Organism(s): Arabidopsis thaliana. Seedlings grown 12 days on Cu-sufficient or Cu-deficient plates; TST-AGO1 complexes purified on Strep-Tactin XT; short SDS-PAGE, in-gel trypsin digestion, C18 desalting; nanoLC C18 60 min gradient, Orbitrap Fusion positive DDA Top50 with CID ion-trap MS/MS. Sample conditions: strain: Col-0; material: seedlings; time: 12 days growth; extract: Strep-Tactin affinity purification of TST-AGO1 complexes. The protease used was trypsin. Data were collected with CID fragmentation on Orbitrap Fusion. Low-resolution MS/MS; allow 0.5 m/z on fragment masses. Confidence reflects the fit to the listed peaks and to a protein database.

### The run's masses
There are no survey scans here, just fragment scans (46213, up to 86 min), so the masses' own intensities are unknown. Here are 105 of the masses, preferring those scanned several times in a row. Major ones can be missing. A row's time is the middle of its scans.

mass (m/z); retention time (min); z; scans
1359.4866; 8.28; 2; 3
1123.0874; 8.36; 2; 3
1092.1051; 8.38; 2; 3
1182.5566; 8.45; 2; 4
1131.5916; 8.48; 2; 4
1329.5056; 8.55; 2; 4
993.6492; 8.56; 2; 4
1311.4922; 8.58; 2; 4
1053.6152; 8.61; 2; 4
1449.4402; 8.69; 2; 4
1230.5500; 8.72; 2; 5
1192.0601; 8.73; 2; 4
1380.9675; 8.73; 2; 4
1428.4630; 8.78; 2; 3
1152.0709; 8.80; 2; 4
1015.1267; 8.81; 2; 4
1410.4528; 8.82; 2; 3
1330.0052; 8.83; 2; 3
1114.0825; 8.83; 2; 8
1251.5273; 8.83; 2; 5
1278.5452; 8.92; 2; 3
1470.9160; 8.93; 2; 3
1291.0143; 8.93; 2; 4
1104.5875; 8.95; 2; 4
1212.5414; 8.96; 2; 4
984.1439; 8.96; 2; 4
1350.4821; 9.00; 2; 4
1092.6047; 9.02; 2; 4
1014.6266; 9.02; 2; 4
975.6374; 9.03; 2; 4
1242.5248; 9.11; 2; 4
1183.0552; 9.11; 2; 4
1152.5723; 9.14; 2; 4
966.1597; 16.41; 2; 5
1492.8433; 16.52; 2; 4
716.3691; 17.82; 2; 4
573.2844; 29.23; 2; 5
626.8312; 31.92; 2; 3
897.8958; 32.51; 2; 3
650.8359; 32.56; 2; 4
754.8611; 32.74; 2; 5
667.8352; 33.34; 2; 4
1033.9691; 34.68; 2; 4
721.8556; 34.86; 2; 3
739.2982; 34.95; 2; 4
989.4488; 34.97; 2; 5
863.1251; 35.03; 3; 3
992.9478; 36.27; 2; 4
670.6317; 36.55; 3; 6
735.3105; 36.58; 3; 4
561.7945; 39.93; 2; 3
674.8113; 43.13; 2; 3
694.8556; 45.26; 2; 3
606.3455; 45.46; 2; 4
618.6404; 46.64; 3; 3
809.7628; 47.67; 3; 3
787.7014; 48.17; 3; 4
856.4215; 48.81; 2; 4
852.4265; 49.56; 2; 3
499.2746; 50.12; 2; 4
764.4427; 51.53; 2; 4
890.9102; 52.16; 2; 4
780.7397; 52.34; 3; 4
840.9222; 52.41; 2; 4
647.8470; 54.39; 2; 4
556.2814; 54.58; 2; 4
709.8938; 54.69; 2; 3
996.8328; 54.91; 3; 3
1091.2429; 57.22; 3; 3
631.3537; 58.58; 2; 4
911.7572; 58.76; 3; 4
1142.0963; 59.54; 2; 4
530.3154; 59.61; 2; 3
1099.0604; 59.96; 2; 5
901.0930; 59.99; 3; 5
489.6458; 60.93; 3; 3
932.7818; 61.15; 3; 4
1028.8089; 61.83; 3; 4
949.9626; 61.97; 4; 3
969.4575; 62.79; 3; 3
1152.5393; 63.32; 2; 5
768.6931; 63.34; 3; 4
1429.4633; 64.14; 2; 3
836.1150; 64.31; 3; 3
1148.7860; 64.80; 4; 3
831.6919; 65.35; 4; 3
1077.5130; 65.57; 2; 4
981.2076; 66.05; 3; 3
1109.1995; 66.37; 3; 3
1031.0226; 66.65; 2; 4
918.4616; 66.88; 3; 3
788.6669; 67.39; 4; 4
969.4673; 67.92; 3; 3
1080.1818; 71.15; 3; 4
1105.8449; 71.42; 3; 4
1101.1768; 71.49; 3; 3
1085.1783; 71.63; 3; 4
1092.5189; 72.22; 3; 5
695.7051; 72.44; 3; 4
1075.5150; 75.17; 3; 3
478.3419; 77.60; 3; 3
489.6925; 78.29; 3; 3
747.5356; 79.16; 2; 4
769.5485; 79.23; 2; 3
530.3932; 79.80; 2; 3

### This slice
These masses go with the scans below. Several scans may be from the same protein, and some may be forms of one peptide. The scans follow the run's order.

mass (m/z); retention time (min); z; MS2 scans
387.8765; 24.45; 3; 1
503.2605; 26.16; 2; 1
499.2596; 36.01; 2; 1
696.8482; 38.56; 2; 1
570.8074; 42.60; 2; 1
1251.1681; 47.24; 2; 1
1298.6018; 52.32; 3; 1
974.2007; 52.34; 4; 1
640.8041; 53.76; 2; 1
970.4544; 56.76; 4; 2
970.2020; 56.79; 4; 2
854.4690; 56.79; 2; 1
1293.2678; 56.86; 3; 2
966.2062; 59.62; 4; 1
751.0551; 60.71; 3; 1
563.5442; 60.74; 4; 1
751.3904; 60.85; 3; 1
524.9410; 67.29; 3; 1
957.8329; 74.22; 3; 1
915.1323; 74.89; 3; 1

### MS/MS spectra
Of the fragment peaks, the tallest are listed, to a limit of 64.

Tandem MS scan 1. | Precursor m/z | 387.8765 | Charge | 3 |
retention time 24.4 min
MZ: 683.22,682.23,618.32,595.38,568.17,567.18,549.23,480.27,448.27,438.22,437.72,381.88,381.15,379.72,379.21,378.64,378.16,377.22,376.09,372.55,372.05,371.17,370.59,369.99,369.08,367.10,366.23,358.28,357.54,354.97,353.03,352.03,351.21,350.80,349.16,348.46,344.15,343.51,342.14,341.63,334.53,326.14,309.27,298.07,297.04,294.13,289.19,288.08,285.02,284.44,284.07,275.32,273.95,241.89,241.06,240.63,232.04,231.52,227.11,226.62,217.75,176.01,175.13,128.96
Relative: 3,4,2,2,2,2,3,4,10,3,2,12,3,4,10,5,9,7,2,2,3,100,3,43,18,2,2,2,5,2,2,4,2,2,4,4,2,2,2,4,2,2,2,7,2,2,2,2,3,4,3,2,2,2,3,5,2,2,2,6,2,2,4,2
Peak identities: y1+ +R at 175.13, y3+ +TT at 377.22, y4+ +A at 448.27, b3+ +RHS at 381.15, b4+ +V at 480.27, precursor-H2O+++ at 381.88
Peptide call: RHSVSFATTR (confidence 99%)
Protein: Uncharacterized protein At4g15545 (At4g15545, Q93W28)

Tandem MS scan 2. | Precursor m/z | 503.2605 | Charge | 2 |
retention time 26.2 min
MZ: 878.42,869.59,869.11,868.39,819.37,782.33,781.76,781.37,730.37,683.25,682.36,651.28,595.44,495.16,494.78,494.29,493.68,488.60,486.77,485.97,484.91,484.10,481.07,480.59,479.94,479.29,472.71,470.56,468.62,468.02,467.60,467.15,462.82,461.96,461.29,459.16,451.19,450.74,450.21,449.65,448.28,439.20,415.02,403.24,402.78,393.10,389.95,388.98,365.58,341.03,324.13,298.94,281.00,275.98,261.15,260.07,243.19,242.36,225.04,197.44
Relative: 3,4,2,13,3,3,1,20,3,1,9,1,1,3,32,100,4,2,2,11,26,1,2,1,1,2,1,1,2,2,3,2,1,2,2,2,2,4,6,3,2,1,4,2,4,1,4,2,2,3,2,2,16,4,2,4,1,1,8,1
Peak identities: y2+ +TR at 275.98, y4+ +AT at 448.28, y6+ +SF at 682.36, y7+ +V at 781.37, y8+ +S at 868.39, b2+ +HS at 225.04, b7+ at 730.37, precursor-H2O++ at 494.29, y6+ 13C at 683.25
Peptide call: HSVSFATTR (confidence 99%)
Protein: Uncharacterized protein At4g15545 (At4g15545, Q93W28)

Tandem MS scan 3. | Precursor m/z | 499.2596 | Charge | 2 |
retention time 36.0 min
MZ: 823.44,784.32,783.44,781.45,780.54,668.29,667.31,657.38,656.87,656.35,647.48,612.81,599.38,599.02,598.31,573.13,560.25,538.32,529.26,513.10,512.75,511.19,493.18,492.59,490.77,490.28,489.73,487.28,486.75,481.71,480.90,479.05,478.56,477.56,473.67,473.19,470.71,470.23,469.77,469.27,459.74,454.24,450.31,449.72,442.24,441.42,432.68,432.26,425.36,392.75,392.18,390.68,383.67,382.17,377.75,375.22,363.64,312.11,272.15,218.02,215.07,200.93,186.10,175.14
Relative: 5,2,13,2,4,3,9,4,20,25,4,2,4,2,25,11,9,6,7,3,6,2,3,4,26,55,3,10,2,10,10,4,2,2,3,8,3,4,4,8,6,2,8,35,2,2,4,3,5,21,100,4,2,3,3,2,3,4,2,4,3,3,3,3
Peak identities: y1+ +R at 175.14, y3+ +FF at 469.27, y4+ +E at 598.31, y6+ +GK at 783.44, y6++ at 392.18, y7++ +D at 449.72, b2+ +VD at 215.07, b3+ +G at 272.15, b5+ +KE at 529.26, b7+ +FF at 823.44, b4-H2O+ at 382.17, b5-H2O+ at 511.19, precursor-H2O++ at 490.28, y6+ 13C at 784.32
Peptide call: VDGKEFFR (confidence 99%)
Protein: Uncharacterized protein At4g15545 (At4g15545, Q93W28)

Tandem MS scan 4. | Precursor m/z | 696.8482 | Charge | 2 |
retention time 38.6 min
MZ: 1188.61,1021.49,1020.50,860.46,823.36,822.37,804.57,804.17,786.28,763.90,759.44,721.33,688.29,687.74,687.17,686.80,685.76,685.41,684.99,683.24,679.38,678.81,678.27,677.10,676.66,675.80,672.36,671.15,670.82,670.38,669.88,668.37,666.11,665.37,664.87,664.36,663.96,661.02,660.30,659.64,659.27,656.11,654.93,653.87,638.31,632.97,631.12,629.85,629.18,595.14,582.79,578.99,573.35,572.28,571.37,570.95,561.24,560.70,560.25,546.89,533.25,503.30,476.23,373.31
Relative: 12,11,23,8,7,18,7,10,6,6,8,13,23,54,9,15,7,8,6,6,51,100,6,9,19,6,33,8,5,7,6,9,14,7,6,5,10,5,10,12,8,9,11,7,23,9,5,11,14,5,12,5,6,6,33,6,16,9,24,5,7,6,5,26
Peak identities: y4+ at 373.31, y6+ +PT at 571.37, y7+ +T at 672.36, y8+ +S at 759.44, y9+ +T at 860.46, b6+ at 533.25, b8+ +TS at 721.33, b9+ +T at 822.37, b11+ +PT at 1020.50, b13+ +PA at 1188.61, precursor-H2O++ at 687.74, y6+ 13C at 572.28, b9+ 13C at 823.36, b11+ 13C at 1021.49
Peptide call: VASSTSTSTPTPASV (confidence 90%)
Protein: ATP-dependent zinc metalloprotease FTSH 8, chloroplastic (FTSH8, Q8W585)

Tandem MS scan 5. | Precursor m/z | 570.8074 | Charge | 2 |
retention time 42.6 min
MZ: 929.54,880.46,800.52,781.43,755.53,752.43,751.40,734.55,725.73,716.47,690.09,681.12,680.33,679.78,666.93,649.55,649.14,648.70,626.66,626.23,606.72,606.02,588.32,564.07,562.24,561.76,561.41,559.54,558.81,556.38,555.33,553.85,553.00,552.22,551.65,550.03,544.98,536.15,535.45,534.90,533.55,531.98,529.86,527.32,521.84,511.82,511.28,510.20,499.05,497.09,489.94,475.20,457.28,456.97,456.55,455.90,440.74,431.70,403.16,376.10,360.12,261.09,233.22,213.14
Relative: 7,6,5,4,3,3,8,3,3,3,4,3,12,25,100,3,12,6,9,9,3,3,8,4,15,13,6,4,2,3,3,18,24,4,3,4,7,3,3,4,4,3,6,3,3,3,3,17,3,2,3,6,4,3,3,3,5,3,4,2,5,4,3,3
Peak identities: y3+ +KGR at 360.12, y4+ +D at 475.20, y5+ +L at 588.32, y6+ +Y at 751.40, y7+ +E at 880.46, b2+ +FL at 261.09, b6+ at 781.43, y4-H2O+ at 457.28, a2+ at 233.22, precursor-H2O++ at 561.76, y6+ 13C at 752.43
Peptide call: FLEYLDKGR (confidence 99%)
Protein: ATP-dependent zinc metalloprotease FTSH 8, chloroplastic (FTSH8, Q8W585)

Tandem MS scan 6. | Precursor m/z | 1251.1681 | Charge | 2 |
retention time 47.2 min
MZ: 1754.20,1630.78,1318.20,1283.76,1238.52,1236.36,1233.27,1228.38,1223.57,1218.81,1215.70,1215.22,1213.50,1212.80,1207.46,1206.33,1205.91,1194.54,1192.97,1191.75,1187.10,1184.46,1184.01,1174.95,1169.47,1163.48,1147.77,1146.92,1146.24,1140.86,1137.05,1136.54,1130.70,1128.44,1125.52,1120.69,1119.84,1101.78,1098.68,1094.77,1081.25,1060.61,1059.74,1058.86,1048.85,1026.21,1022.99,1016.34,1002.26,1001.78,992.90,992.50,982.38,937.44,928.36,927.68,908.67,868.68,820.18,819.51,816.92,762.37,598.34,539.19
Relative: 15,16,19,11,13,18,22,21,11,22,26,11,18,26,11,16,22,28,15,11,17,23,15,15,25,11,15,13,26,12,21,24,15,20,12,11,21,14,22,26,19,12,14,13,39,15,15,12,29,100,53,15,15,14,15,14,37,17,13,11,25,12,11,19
Peak identities: y8+ at 819.51, y11+ +REN at 1218.81, y16++ at 908.67, y18++ +GE at 1001.78, y20++ +AD at 1094.77, b12+ at 1283.76, y18-H2O++ at 992.90, b6-H2O+ at 539.19
Peptide call: LSLADGEKENLIRENASLSNTVK (confidence 90%)
Protein: Uncharacterized protein At4g15545 (At4g15545, Q93W28)

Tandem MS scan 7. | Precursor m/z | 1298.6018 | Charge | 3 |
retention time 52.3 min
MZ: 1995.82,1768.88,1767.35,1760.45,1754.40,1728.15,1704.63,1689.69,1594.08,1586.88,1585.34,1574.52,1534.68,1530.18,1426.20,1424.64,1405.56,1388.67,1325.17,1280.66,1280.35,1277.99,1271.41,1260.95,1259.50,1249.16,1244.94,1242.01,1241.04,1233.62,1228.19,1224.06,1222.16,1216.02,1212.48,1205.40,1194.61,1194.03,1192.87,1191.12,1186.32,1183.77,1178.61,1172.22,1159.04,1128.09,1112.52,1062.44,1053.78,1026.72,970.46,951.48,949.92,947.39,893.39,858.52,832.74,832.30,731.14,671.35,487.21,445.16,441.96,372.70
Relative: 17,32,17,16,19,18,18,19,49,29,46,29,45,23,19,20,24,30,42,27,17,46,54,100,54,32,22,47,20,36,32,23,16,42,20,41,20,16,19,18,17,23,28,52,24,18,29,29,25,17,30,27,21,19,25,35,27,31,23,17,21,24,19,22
Peak identities: y4+ at 487.21, y6+ +PF at 731.14, y7+ +T at 832.30, y8+ +D at 947.39, y9+ +D at 1062.44, y12+ +PND at 1388.67, y14+ +PT at 1586.88, y16++ +AK at 893.39, y17++ +I at 949.92, y18+++ +I at 671.35, y32+++ at 1178.61, b12+ at 1424.64, b18+ at 1995.82, b31++ at 1704.63, y22-H2O++ at 1191.12, b14-H2O+ at 1534.68, b23-H2O++ or b23-NH3++ at 1244.94
Peptide call: TLM(ox)M(ox)SLQDDDQNAGTTQIIAKPTPNDDDTPFQPSR (confidence 90%)
Protein: Uncharacterized protein At4g15545 (At4g15545, Q93W28)

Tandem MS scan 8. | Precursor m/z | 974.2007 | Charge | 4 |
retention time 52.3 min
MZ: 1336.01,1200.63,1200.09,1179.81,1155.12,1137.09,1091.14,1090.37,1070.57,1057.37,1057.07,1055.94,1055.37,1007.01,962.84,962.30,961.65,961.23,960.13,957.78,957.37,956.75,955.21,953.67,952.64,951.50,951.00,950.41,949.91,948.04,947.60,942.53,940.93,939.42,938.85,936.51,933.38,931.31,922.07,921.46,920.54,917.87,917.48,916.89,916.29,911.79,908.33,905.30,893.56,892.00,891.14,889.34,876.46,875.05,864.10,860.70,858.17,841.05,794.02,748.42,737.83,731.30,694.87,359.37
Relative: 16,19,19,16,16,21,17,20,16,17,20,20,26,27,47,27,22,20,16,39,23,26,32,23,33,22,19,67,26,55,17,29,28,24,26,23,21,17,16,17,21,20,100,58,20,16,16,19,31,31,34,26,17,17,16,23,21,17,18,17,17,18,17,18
Same neutral mass as scan 7, at another charge and at about the same time. Shared peaks include that scan's y6+, y8+, y16++ and y17++.
Peak identities: y3+ +PSR at 359.37, y6+ +PFQ at 731.30, y8+ +DT at 947.60, y12++ at 694.87, y14++ +PT at 794.02, y15++ +K at 858.17, y16++ +A at 893.56, y17++ +I at 950.41, y19++ +QI at 1070.57, y22++ +GTT at 1200.09, b8+ at 952.64, b20++ at 1090.37, b8+ 13C at 953.67
Peptide call: TLM(ox)M(ox)SLQDDDQNAGTTQIIAKPTPNDDDTPFQPSR (confidence 90%)
Protein: Uncharacterized protein At4g15545 (At4g15545, Q93W28)

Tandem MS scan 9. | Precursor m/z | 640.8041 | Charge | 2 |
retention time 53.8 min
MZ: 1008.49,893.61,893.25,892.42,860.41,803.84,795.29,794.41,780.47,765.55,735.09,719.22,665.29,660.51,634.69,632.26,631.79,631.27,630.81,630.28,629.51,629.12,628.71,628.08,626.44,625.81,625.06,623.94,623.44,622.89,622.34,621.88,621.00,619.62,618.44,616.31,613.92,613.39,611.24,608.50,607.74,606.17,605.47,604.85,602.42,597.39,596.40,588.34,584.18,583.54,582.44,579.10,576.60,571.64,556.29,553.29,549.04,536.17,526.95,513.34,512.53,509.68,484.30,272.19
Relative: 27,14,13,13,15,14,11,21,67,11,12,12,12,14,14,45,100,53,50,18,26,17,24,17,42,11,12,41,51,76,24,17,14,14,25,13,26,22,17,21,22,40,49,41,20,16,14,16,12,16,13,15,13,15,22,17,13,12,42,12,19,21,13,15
Peak identities: y4+ at 536.17, y5+ +E at 665.29, y6+ +D at 780.47, y7+ +L at 893.61, y8+ +D at 1008.49, b6+ at 616.31, b8+ +EF at 892.42, b5-NH3+ at 484.30, precursor-H2O++ at 631.79
Peptide call: TGNDLDEFLEK (confidence 99%)
Protein: Cytochrome P450 71A22 (CYP71A22, Q9STL1) (or a close relative)

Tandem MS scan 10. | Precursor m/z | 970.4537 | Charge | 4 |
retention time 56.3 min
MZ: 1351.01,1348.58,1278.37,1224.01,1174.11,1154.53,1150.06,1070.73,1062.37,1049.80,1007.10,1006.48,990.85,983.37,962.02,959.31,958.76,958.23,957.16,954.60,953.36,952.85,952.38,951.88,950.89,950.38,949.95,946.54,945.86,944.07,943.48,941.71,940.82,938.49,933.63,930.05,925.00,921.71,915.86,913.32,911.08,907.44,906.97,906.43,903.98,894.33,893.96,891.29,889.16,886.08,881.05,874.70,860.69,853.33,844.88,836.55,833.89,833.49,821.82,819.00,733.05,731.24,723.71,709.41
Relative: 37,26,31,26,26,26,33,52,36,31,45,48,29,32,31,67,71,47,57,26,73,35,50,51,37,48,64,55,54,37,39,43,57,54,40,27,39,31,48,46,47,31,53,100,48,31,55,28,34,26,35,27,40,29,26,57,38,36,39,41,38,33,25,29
Peak identities: y6+ at 731.24, y9+ +DDT at 1062.37, y17++ at 949.95, y18++ +I at 1006.48, y19++ +Q at 1070.73, b18++ at 990.85
Peptide call: TLMM(ox)SLQDDDQNAGTTQIIAKPTPNDDDTPFQPSR via the M+1 peak (confidence 30%); or TLM(ox)MSLQDDDQNAGTTQIIAKPTPNDDDTPFQPSR via the M+1 peak (confidence 25%)
Protein: Uncharacterized protein At4g15545 (At4g15545, Q93W28), if the peptide is right

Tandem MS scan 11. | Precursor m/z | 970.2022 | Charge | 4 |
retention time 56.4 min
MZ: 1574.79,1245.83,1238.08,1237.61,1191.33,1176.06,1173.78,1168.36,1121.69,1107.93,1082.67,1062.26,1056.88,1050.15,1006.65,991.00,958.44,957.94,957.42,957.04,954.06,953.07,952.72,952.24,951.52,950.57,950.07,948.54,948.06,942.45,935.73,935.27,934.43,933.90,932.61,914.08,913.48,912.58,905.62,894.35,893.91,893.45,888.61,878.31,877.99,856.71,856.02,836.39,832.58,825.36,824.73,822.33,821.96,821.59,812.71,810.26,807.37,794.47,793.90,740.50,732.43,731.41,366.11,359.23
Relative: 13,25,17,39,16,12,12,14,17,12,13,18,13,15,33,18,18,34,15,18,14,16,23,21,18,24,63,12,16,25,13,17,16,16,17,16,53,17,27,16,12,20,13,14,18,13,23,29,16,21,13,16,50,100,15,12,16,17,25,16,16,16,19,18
Relative to scan 8, the neutral mass is about 15.99 Da lighter. The peaks in common include scan 8's y3+, y6+, y14++, y16++ and y17++. Moved by the same mass, divided by the ion's charge: scan 8's b20++ to 1082.67.
Peak identities: y3+ +PSR at 359.23, y6+ +PFQ at 731.41, y7+ +T at 832.58, y14++ at 793.90, y16++ +AK at 893.45, y17++ +I at 950.07, y18++ +I at 1006.65, b7+ at 821.59, b17++ at 933.90, b20++ +IIA at 1082.67, b23++ +KPT at 1245.83
Peptide call: TLMM(ox)SLQDDDQNAGTTQIIAKPTPNDDDTPFQPSR (confidence 50%); or TLM(ox)MSLQDDDQNAGTTQIIAKPTPNDDDTPFQPSR (confidence 40%)
Protein: Uncharacterized protein At4g15545 (At4g15545, Q93W28)

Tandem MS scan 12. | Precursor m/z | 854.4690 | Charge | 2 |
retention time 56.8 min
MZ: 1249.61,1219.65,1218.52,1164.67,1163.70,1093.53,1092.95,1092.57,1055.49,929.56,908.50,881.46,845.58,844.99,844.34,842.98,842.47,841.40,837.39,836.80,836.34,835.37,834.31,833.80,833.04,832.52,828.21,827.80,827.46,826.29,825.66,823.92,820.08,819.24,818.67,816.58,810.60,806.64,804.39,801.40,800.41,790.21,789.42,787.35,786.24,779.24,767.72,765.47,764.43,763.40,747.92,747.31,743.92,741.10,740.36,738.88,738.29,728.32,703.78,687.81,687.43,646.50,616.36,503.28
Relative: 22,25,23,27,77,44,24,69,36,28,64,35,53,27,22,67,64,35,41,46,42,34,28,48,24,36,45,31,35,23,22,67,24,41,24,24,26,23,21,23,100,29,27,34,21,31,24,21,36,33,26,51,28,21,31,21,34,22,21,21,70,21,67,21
Peak identities: y4+ at 503.28, y6+ +AL at 687.43, y7+ +I at 800.41, y8+ +E at 929.56, y9+ +Y at 1092.57, y10+ +A at 1163.70, y11++ +K at 646.50, y13++ +SD at 747.31, b8+ at 908.50, y5+ or b6+ at 616.36, precursor-H2O++ at 845.58, y7+ 13C at 801.40, y10+ 13C at 1164.67
Peptide call: TLSDKAYEIALSQIR (confidence 99%)
Protein: ATP-dependent zinc metalloprotease FTSH 8, chloroplastic (FTSH8, Q8W585)

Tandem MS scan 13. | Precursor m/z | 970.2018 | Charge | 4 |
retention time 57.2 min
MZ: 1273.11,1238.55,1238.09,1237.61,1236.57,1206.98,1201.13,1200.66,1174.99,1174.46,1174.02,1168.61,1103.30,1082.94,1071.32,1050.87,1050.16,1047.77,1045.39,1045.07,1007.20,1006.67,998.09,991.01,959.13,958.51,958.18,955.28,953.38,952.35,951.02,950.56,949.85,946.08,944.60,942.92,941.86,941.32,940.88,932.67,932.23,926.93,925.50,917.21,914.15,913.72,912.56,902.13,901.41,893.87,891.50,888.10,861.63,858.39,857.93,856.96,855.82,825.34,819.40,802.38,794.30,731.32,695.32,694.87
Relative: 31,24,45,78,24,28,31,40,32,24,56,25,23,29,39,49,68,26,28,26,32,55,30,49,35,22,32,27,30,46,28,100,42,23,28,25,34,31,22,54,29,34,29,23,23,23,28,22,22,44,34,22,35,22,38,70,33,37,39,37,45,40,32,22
Peak identities: y6+ at 731.32, y12++ at 694.87, y17++ at 949.85, y18++ +I at 1006.67, y9-NH3+ at 1045.39
Peptide call: TLMM(ox)SLQDDDQNAGTTQIIAKPTPNDDDTPFQPSR (confidence 50%); or TLM(ox)MSLQDDDQNAGTTQIIAKPTPNDDDTPFQPSR (confidence 40%)
Protein: Uncharacterized protein At4g15545 (At4g15545, Q93W28)

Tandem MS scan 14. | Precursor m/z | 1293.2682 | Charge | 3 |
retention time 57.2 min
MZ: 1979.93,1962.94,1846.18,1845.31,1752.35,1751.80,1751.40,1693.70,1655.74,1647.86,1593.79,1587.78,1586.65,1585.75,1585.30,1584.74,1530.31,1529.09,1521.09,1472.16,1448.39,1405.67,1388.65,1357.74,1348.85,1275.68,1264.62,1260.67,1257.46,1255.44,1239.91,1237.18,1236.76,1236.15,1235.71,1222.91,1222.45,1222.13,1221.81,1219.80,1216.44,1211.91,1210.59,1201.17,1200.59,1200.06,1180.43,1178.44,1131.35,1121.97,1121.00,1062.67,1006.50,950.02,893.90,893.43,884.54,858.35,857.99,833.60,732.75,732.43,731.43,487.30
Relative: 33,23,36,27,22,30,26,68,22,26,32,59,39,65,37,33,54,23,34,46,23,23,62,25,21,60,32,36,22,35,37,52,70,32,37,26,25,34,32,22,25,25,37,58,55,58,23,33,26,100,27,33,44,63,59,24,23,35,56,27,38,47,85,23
Peak identities: y4+ at 487.30, y6+ +PF at 731.43, y9+ +DDT at 1062.67, y12+ +PND at 1388.65, y15++ +KPT at 857.99, y16++ +A at 893.43, y17++ +I at 950.02, y18++ +I at 1006.50, y20++ +TQ at 1121.00, y22++ +GT at 1200.06, y23++ +A at 1235.71, y27++ at 1472.16, y28++ +D at 1529.09, y31++ +SLQ at 1693.70, y32+++ +M(ox) at 1178.44, y33+++ +M at 1222.13, b18+ at 1979.93, b18-NH3+ at 1962.94, b32-H2O++ at 1751.40, y26-NH3++ or y26-H2O++ at 1405.67, y6+ 13C at 732.43
Peptide call: TLMM(ox)SLQDDDQNAGTTQIIAKPTPNDDDTPFQPSR (confidence 50%); or TLM(ox)MSLQDDDQNAGTTQIIAKPTPNDDDTPFQPSR (confidence 40%)
Protein: Uncharacterized protein At4g15545 (At4g15545, Q93W28)

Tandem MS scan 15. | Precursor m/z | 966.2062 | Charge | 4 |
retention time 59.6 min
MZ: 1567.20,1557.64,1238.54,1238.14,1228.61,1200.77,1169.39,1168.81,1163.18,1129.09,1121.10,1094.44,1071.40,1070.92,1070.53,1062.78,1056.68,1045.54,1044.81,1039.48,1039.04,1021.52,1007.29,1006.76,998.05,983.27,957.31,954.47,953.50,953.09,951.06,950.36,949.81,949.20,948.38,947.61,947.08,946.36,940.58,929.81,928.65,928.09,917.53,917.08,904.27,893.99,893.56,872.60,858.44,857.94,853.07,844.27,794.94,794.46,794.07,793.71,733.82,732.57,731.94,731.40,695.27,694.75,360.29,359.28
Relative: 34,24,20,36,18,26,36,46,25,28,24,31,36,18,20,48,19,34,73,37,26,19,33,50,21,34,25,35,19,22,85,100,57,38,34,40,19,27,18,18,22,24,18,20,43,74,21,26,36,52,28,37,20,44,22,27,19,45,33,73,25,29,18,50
Against scan 8, the neutral mass is about 31.98 Da lighter. The peaks in common include scan 8's y3+, y6+, y8+, y14++, y16++, y17++ and y19++.
Peak identities: y3+ +PSR at 359.28, y6+ +PFQ at 731.40, y8+ +DT at 947.61, y14++ at 794.07, y16++ +AK at 893.56, y17++ +I at 950.36, y18++ +I at 1006.76, y19++ +Q at 1070.53, y20++ +T at 1121.10, b19++ at 1039.48, b17-H2O++ at 917.08, b23-H2O++ at 1228.61, y9+ or y29+++ at 1062.78
Peptide call: TLMMSLQDDDQNAGTTQIIAKPTPNDDDTPFQPSR (confidence 90%)
Protein: Uncharacterized protein At4g15545 (At4g15545, Q93W28)

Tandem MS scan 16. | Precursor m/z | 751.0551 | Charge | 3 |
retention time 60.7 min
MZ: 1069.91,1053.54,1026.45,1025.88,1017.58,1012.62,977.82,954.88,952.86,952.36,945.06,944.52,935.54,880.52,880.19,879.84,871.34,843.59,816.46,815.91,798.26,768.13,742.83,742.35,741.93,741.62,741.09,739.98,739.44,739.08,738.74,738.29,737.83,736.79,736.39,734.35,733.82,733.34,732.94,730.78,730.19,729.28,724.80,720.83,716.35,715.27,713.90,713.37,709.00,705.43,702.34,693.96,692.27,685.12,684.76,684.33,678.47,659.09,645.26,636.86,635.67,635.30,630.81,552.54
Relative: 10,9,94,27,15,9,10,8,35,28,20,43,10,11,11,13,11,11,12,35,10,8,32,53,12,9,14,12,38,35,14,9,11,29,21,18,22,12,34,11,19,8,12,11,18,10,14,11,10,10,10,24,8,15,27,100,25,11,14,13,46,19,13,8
Peak identities: y14++ at 742.35, y15++ +F at 815.91, y16++ +Q at 880.19, y17++ +E at 944.52, y18+++ +Y at 684.33, y13++ or b13++ at 713.90, y18++ or b9-NH3+ at 1026.45
Peptide call: LSYEQFGAFLGNVKDLNAHK (confidence 90%)
Protein: Uncharacterized protein At4g15545 (At4g15545, Q93W28)

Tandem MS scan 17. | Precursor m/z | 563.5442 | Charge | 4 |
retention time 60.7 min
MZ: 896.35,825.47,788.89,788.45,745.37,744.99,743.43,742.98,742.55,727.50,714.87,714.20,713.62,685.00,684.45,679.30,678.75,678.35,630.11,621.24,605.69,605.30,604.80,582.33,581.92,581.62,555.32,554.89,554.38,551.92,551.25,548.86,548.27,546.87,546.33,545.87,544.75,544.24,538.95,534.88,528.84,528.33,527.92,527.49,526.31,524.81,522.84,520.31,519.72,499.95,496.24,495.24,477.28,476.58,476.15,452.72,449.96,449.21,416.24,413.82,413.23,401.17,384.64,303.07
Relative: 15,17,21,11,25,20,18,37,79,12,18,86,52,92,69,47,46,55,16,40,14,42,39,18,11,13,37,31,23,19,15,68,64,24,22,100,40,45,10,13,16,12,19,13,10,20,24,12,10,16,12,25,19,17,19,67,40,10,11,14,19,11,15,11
Peak identities: y5+ at 582.33, y10++ at 548.27, y11++ +L at 605.30, y12++ +F at 678.35, y12+++ at 452.72, y14++ +GA at 742.55, y18+++ at 684.45, b5+ at 621.24, b8+ +FGA at 896.35, y13++ or b13++ at 714.20, y7+ or b7+ at 825.47
Peptide call: LSYEQFGAFLGNVKDLNAHK (confidence 99%)
Protein: Uncharacterized protein At4g15545 (At4g15545, Q93W28)

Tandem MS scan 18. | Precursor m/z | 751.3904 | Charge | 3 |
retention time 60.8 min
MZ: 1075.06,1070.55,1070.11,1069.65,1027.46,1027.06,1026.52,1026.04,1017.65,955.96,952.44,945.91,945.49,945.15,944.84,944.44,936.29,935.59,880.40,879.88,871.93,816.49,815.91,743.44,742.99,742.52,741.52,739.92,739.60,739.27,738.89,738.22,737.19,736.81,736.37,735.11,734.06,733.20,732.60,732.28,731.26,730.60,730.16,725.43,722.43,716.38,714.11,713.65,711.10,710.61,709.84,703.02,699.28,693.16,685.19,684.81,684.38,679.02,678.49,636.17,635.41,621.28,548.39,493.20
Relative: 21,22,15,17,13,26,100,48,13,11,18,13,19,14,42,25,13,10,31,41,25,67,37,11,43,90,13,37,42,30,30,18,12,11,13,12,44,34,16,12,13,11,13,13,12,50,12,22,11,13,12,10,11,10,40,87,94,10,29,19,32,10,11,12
Peak identities: y10++ at 548.39, y12++ +FL at 678.49, y14++ +GA at 742.52, y15++ +F at 815.91, y16++ +Q at 879.88, y17++ +E at 944.84, y18++ +Y at 1026.04, y18+++ at 684.38, y19++ +S at 1069.65, b4+ at 493.20, b5+ +Q at 621.28, y13++ or b13++ at 714.11
Peptide call: LSYEQFGAFLGNVKDLNAHK via the M+1 peak (confidence 90%)
Protein: Uncharacterized protein At4g15545 (At4g15545, Q93W28)

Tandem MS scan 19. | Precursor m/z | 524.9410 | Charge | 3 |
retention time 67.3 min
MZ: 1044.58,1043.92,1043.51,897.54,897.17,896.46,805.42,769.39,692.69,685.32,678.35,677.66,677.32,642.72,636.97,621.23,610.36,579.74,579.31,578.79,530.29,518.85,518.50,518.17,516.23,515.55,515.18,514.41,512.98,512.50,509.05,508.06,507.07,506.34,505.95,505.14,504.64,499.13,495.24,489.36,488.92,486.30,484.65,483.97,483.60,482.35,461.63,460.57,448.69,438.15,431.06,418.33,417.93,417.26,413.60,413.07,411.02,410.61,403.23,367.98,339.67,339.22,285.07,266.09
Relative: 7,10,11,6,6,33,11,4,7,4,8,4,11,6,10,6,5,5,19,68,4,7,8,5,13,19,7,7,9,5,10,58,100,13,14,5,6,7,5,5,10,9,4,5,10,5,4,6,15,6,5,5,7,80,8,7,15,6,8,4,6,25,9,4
Relative to scan 17, this peptide measures about 678.35 Da lighter. Shared peaks include scan 17's b5+ and b8+. Shifted by that mass, divided by the ion's charge: that scan's y12++ to 339.22 (y6++ here), y14++ to 403.23 (y8++ here).
Peak identities: y4+ at 417.26, y5+ +L at 530.29, y6+ +F at 677.32, y6++ at 339.22, y8+ +GA at 805.42, y8++ at 403.23, b5+ at 621.23, b8+ +FGA at 896.46, b8++ at 448.69, b9+ +F at 1043.51, b10++ +L at 578.79
Peptide call: LSYEQFGAFLGNVK (confidence 90%)
Protein: Uncharacterized protein At4g15545 (At4g15545, Q93W28)

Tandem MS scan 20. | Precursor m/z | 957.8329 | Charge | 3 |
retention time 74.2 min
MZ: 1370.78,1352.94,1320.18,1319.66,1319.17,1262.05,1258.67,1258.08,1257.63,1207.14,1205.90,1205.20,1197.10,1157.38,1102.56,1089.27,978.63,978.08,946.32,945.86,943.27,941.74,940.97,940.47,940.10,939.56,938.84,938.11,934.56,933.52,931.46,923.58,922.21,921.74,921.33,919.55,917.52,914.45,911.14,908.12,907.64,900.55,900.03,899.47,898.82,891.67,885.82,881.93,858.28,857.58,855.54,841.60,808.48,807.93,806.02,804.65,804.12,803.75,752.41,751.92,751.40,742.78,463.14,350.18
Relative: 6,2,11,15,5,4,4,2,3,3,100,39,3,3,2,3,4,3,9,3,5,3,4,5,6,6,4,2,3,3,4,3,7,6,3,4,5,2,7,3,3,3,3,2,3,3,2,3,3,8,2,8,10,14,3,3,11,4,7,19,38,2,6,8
Peak identities: y13++ at 751.40, y14++ +L at 807.93, y15++ +V at 857.58, y16++ +Q at 921.74, y17++ +L at 978.08, y21++ at 1205.20, y23++ +DL at 1319.66, b3+ +SFD at 350.18, b8+ at 917.52, b11+ +LQV at 1257.63, b12+ +L at 1370.78, b8-H2O+ at 899.47, y21+++ or b7+ at 804.12
Peptide call: SFDLPDELLQVLPSDPFEQLDVARK (confidence 90%)
Protein: Uncharacterized protein At4g15545 (At4g15545, Q93W28)

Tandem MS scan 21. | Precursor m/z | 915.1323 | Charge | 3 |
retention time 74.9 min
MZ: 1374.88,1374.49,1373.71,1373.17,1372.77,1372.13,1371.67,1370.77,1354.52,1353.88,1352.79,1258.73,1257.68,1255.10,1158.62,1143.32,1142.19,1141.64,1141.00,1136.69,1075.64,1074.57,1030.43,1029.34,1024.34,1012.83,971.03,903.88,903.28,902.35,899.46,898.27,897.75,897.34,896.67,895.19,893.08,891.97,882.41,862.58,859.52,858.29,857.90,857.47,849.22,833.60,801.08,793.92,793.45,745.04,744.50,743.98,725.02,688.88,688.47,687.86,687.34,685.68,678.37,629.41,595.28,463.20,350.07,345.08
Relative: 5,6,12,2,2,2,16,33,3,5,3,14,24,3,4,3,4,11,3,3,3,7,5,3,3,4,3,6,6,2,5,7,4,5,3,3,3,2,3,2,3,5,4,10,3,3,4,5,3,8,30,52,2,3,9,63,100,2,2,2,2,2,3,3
Against scan 20, this peptide measures about 128.10 Da lighter. The peaks in common include scan 20's b3+, b11+ and b12+. Shifted by that mass, divided by the ion's charge: that scan's y13++ to 687.34 (y12++ here), y14++ to 743.98 (y13++ here), y15++ to 793.45 (y14++ here), y16++ to 857.47 (y15++ here).
Peak identities: y9+ at 1074.57, y10++ +D at 595.28, y12+ +PS at 1373.71, y12++ at 687.34, y13++ +L at 743.98, y14++ +V at 793.45, y15++ +Q at 857.47, y22++ at 1255.10, b3+ +SFD at 350.07, b4+ +L at 463.20, b10+ at 1158.62, b11+ +V at 1257.68, b12+ +L at 1370.77, y9+ 13C at 1075.64, b11+ 13C at 1258.73, b12+ 13C at 1371.67
Peptide call: SFDLPDELLQVLPSDPFEQLDVAR (confidence 90%)
Protein: Uncharacterized protein At4g15545 (At4g15545, Q93W28)

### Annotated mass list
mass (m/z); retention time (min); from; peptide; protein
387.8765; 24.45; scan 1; RHSVSFATTR; At4g15545
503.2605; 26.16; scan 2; HSVSFATTR; At4g15545
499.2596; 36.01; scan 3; VDGKEFFR; At4g15545
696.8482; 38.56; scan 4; VASSTSTSTPTPASV; FTSH8
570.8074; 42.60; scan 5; FLEYLDKGR; FTSH8
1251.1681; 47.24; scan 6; LSLADGEKENLIRENASLSNTVK; At4g15545
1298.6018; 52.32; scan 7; TLM(ox)M(ox)SLQDDDQNAGTTQIIAKPTPNDDDTPFQPSR; At4g15545
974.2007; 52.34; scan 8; TLM(ox)M(ox)SLQDDDQNAGTTQIIAKPTPNDDDTPFQPSR; At4g15545
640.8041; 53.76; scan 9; TGNDLDEFLEK; CYP71A22 (or a close relative)
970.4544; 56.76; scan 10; TLMM(ox)SLQDDDQNAGTTQIIAKPTPNDDDTPFQPSR via the M+1 peak (only a guess); At4g15545, if the peptide is right
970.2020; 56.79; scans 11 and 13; TLMM(ox)SLQDDDQNAGTTQIIAKPTPNDDDTPFQPSR (site uncertain); At4g15545
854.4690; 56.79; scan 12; TLSDKAYEIALSQIR; FTSH8
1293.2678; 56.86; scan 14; TLMM(ox)SLQDDDQNAGTTQIIAKPTPNDDDTPFQPSR (site uncertain); At4g15545
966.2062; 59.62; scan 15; TLMMSLQDDDQNAGTTQIIAKPTPNDDDTPFQPSR; At4g15545
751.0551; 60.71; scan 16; LSYEQFGAFLGNVKDLNAHK; At4g15545
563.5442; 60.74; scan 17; LSYEQFGAFLGNVKDLNAHK; At4g15545
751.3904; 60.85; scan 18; LSYEQFGAFLGNVKDLNAHK via the M+1 peak; At4g15545
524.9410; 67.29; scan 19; LSYEQFGAFLGNVK; At4g15545
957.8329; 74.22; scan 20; SFDLPDELLQVLPSDPFEQLDVARK; At4g15545
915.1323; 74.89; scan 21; SFDLPDELLQVLPSDPFEQLDVAR; At4g15545

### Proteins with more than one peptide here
- Scans 1, 2, 3, 6, 7, 8, 11, 13, 14, 15, 16, 17, 18, 19, 20 and 21: 9 peptides of Uncharacterized protein At4g15545 (At4g15545, Q93W28). These scans cover residues 21-45, 97-119, 134-168, 238-247, 271-278 and 284-303 of its 337 residues. Scan 10 may belong here too.
- Scans 4, 5 and 12: 3 peptides of ATP-dependent zinc metalloprotease FTSH 8, chloroplastic (FTSH8, Q8W585). These scans cover residues 90-98, 617-631 and 671-685 of its 685 residues.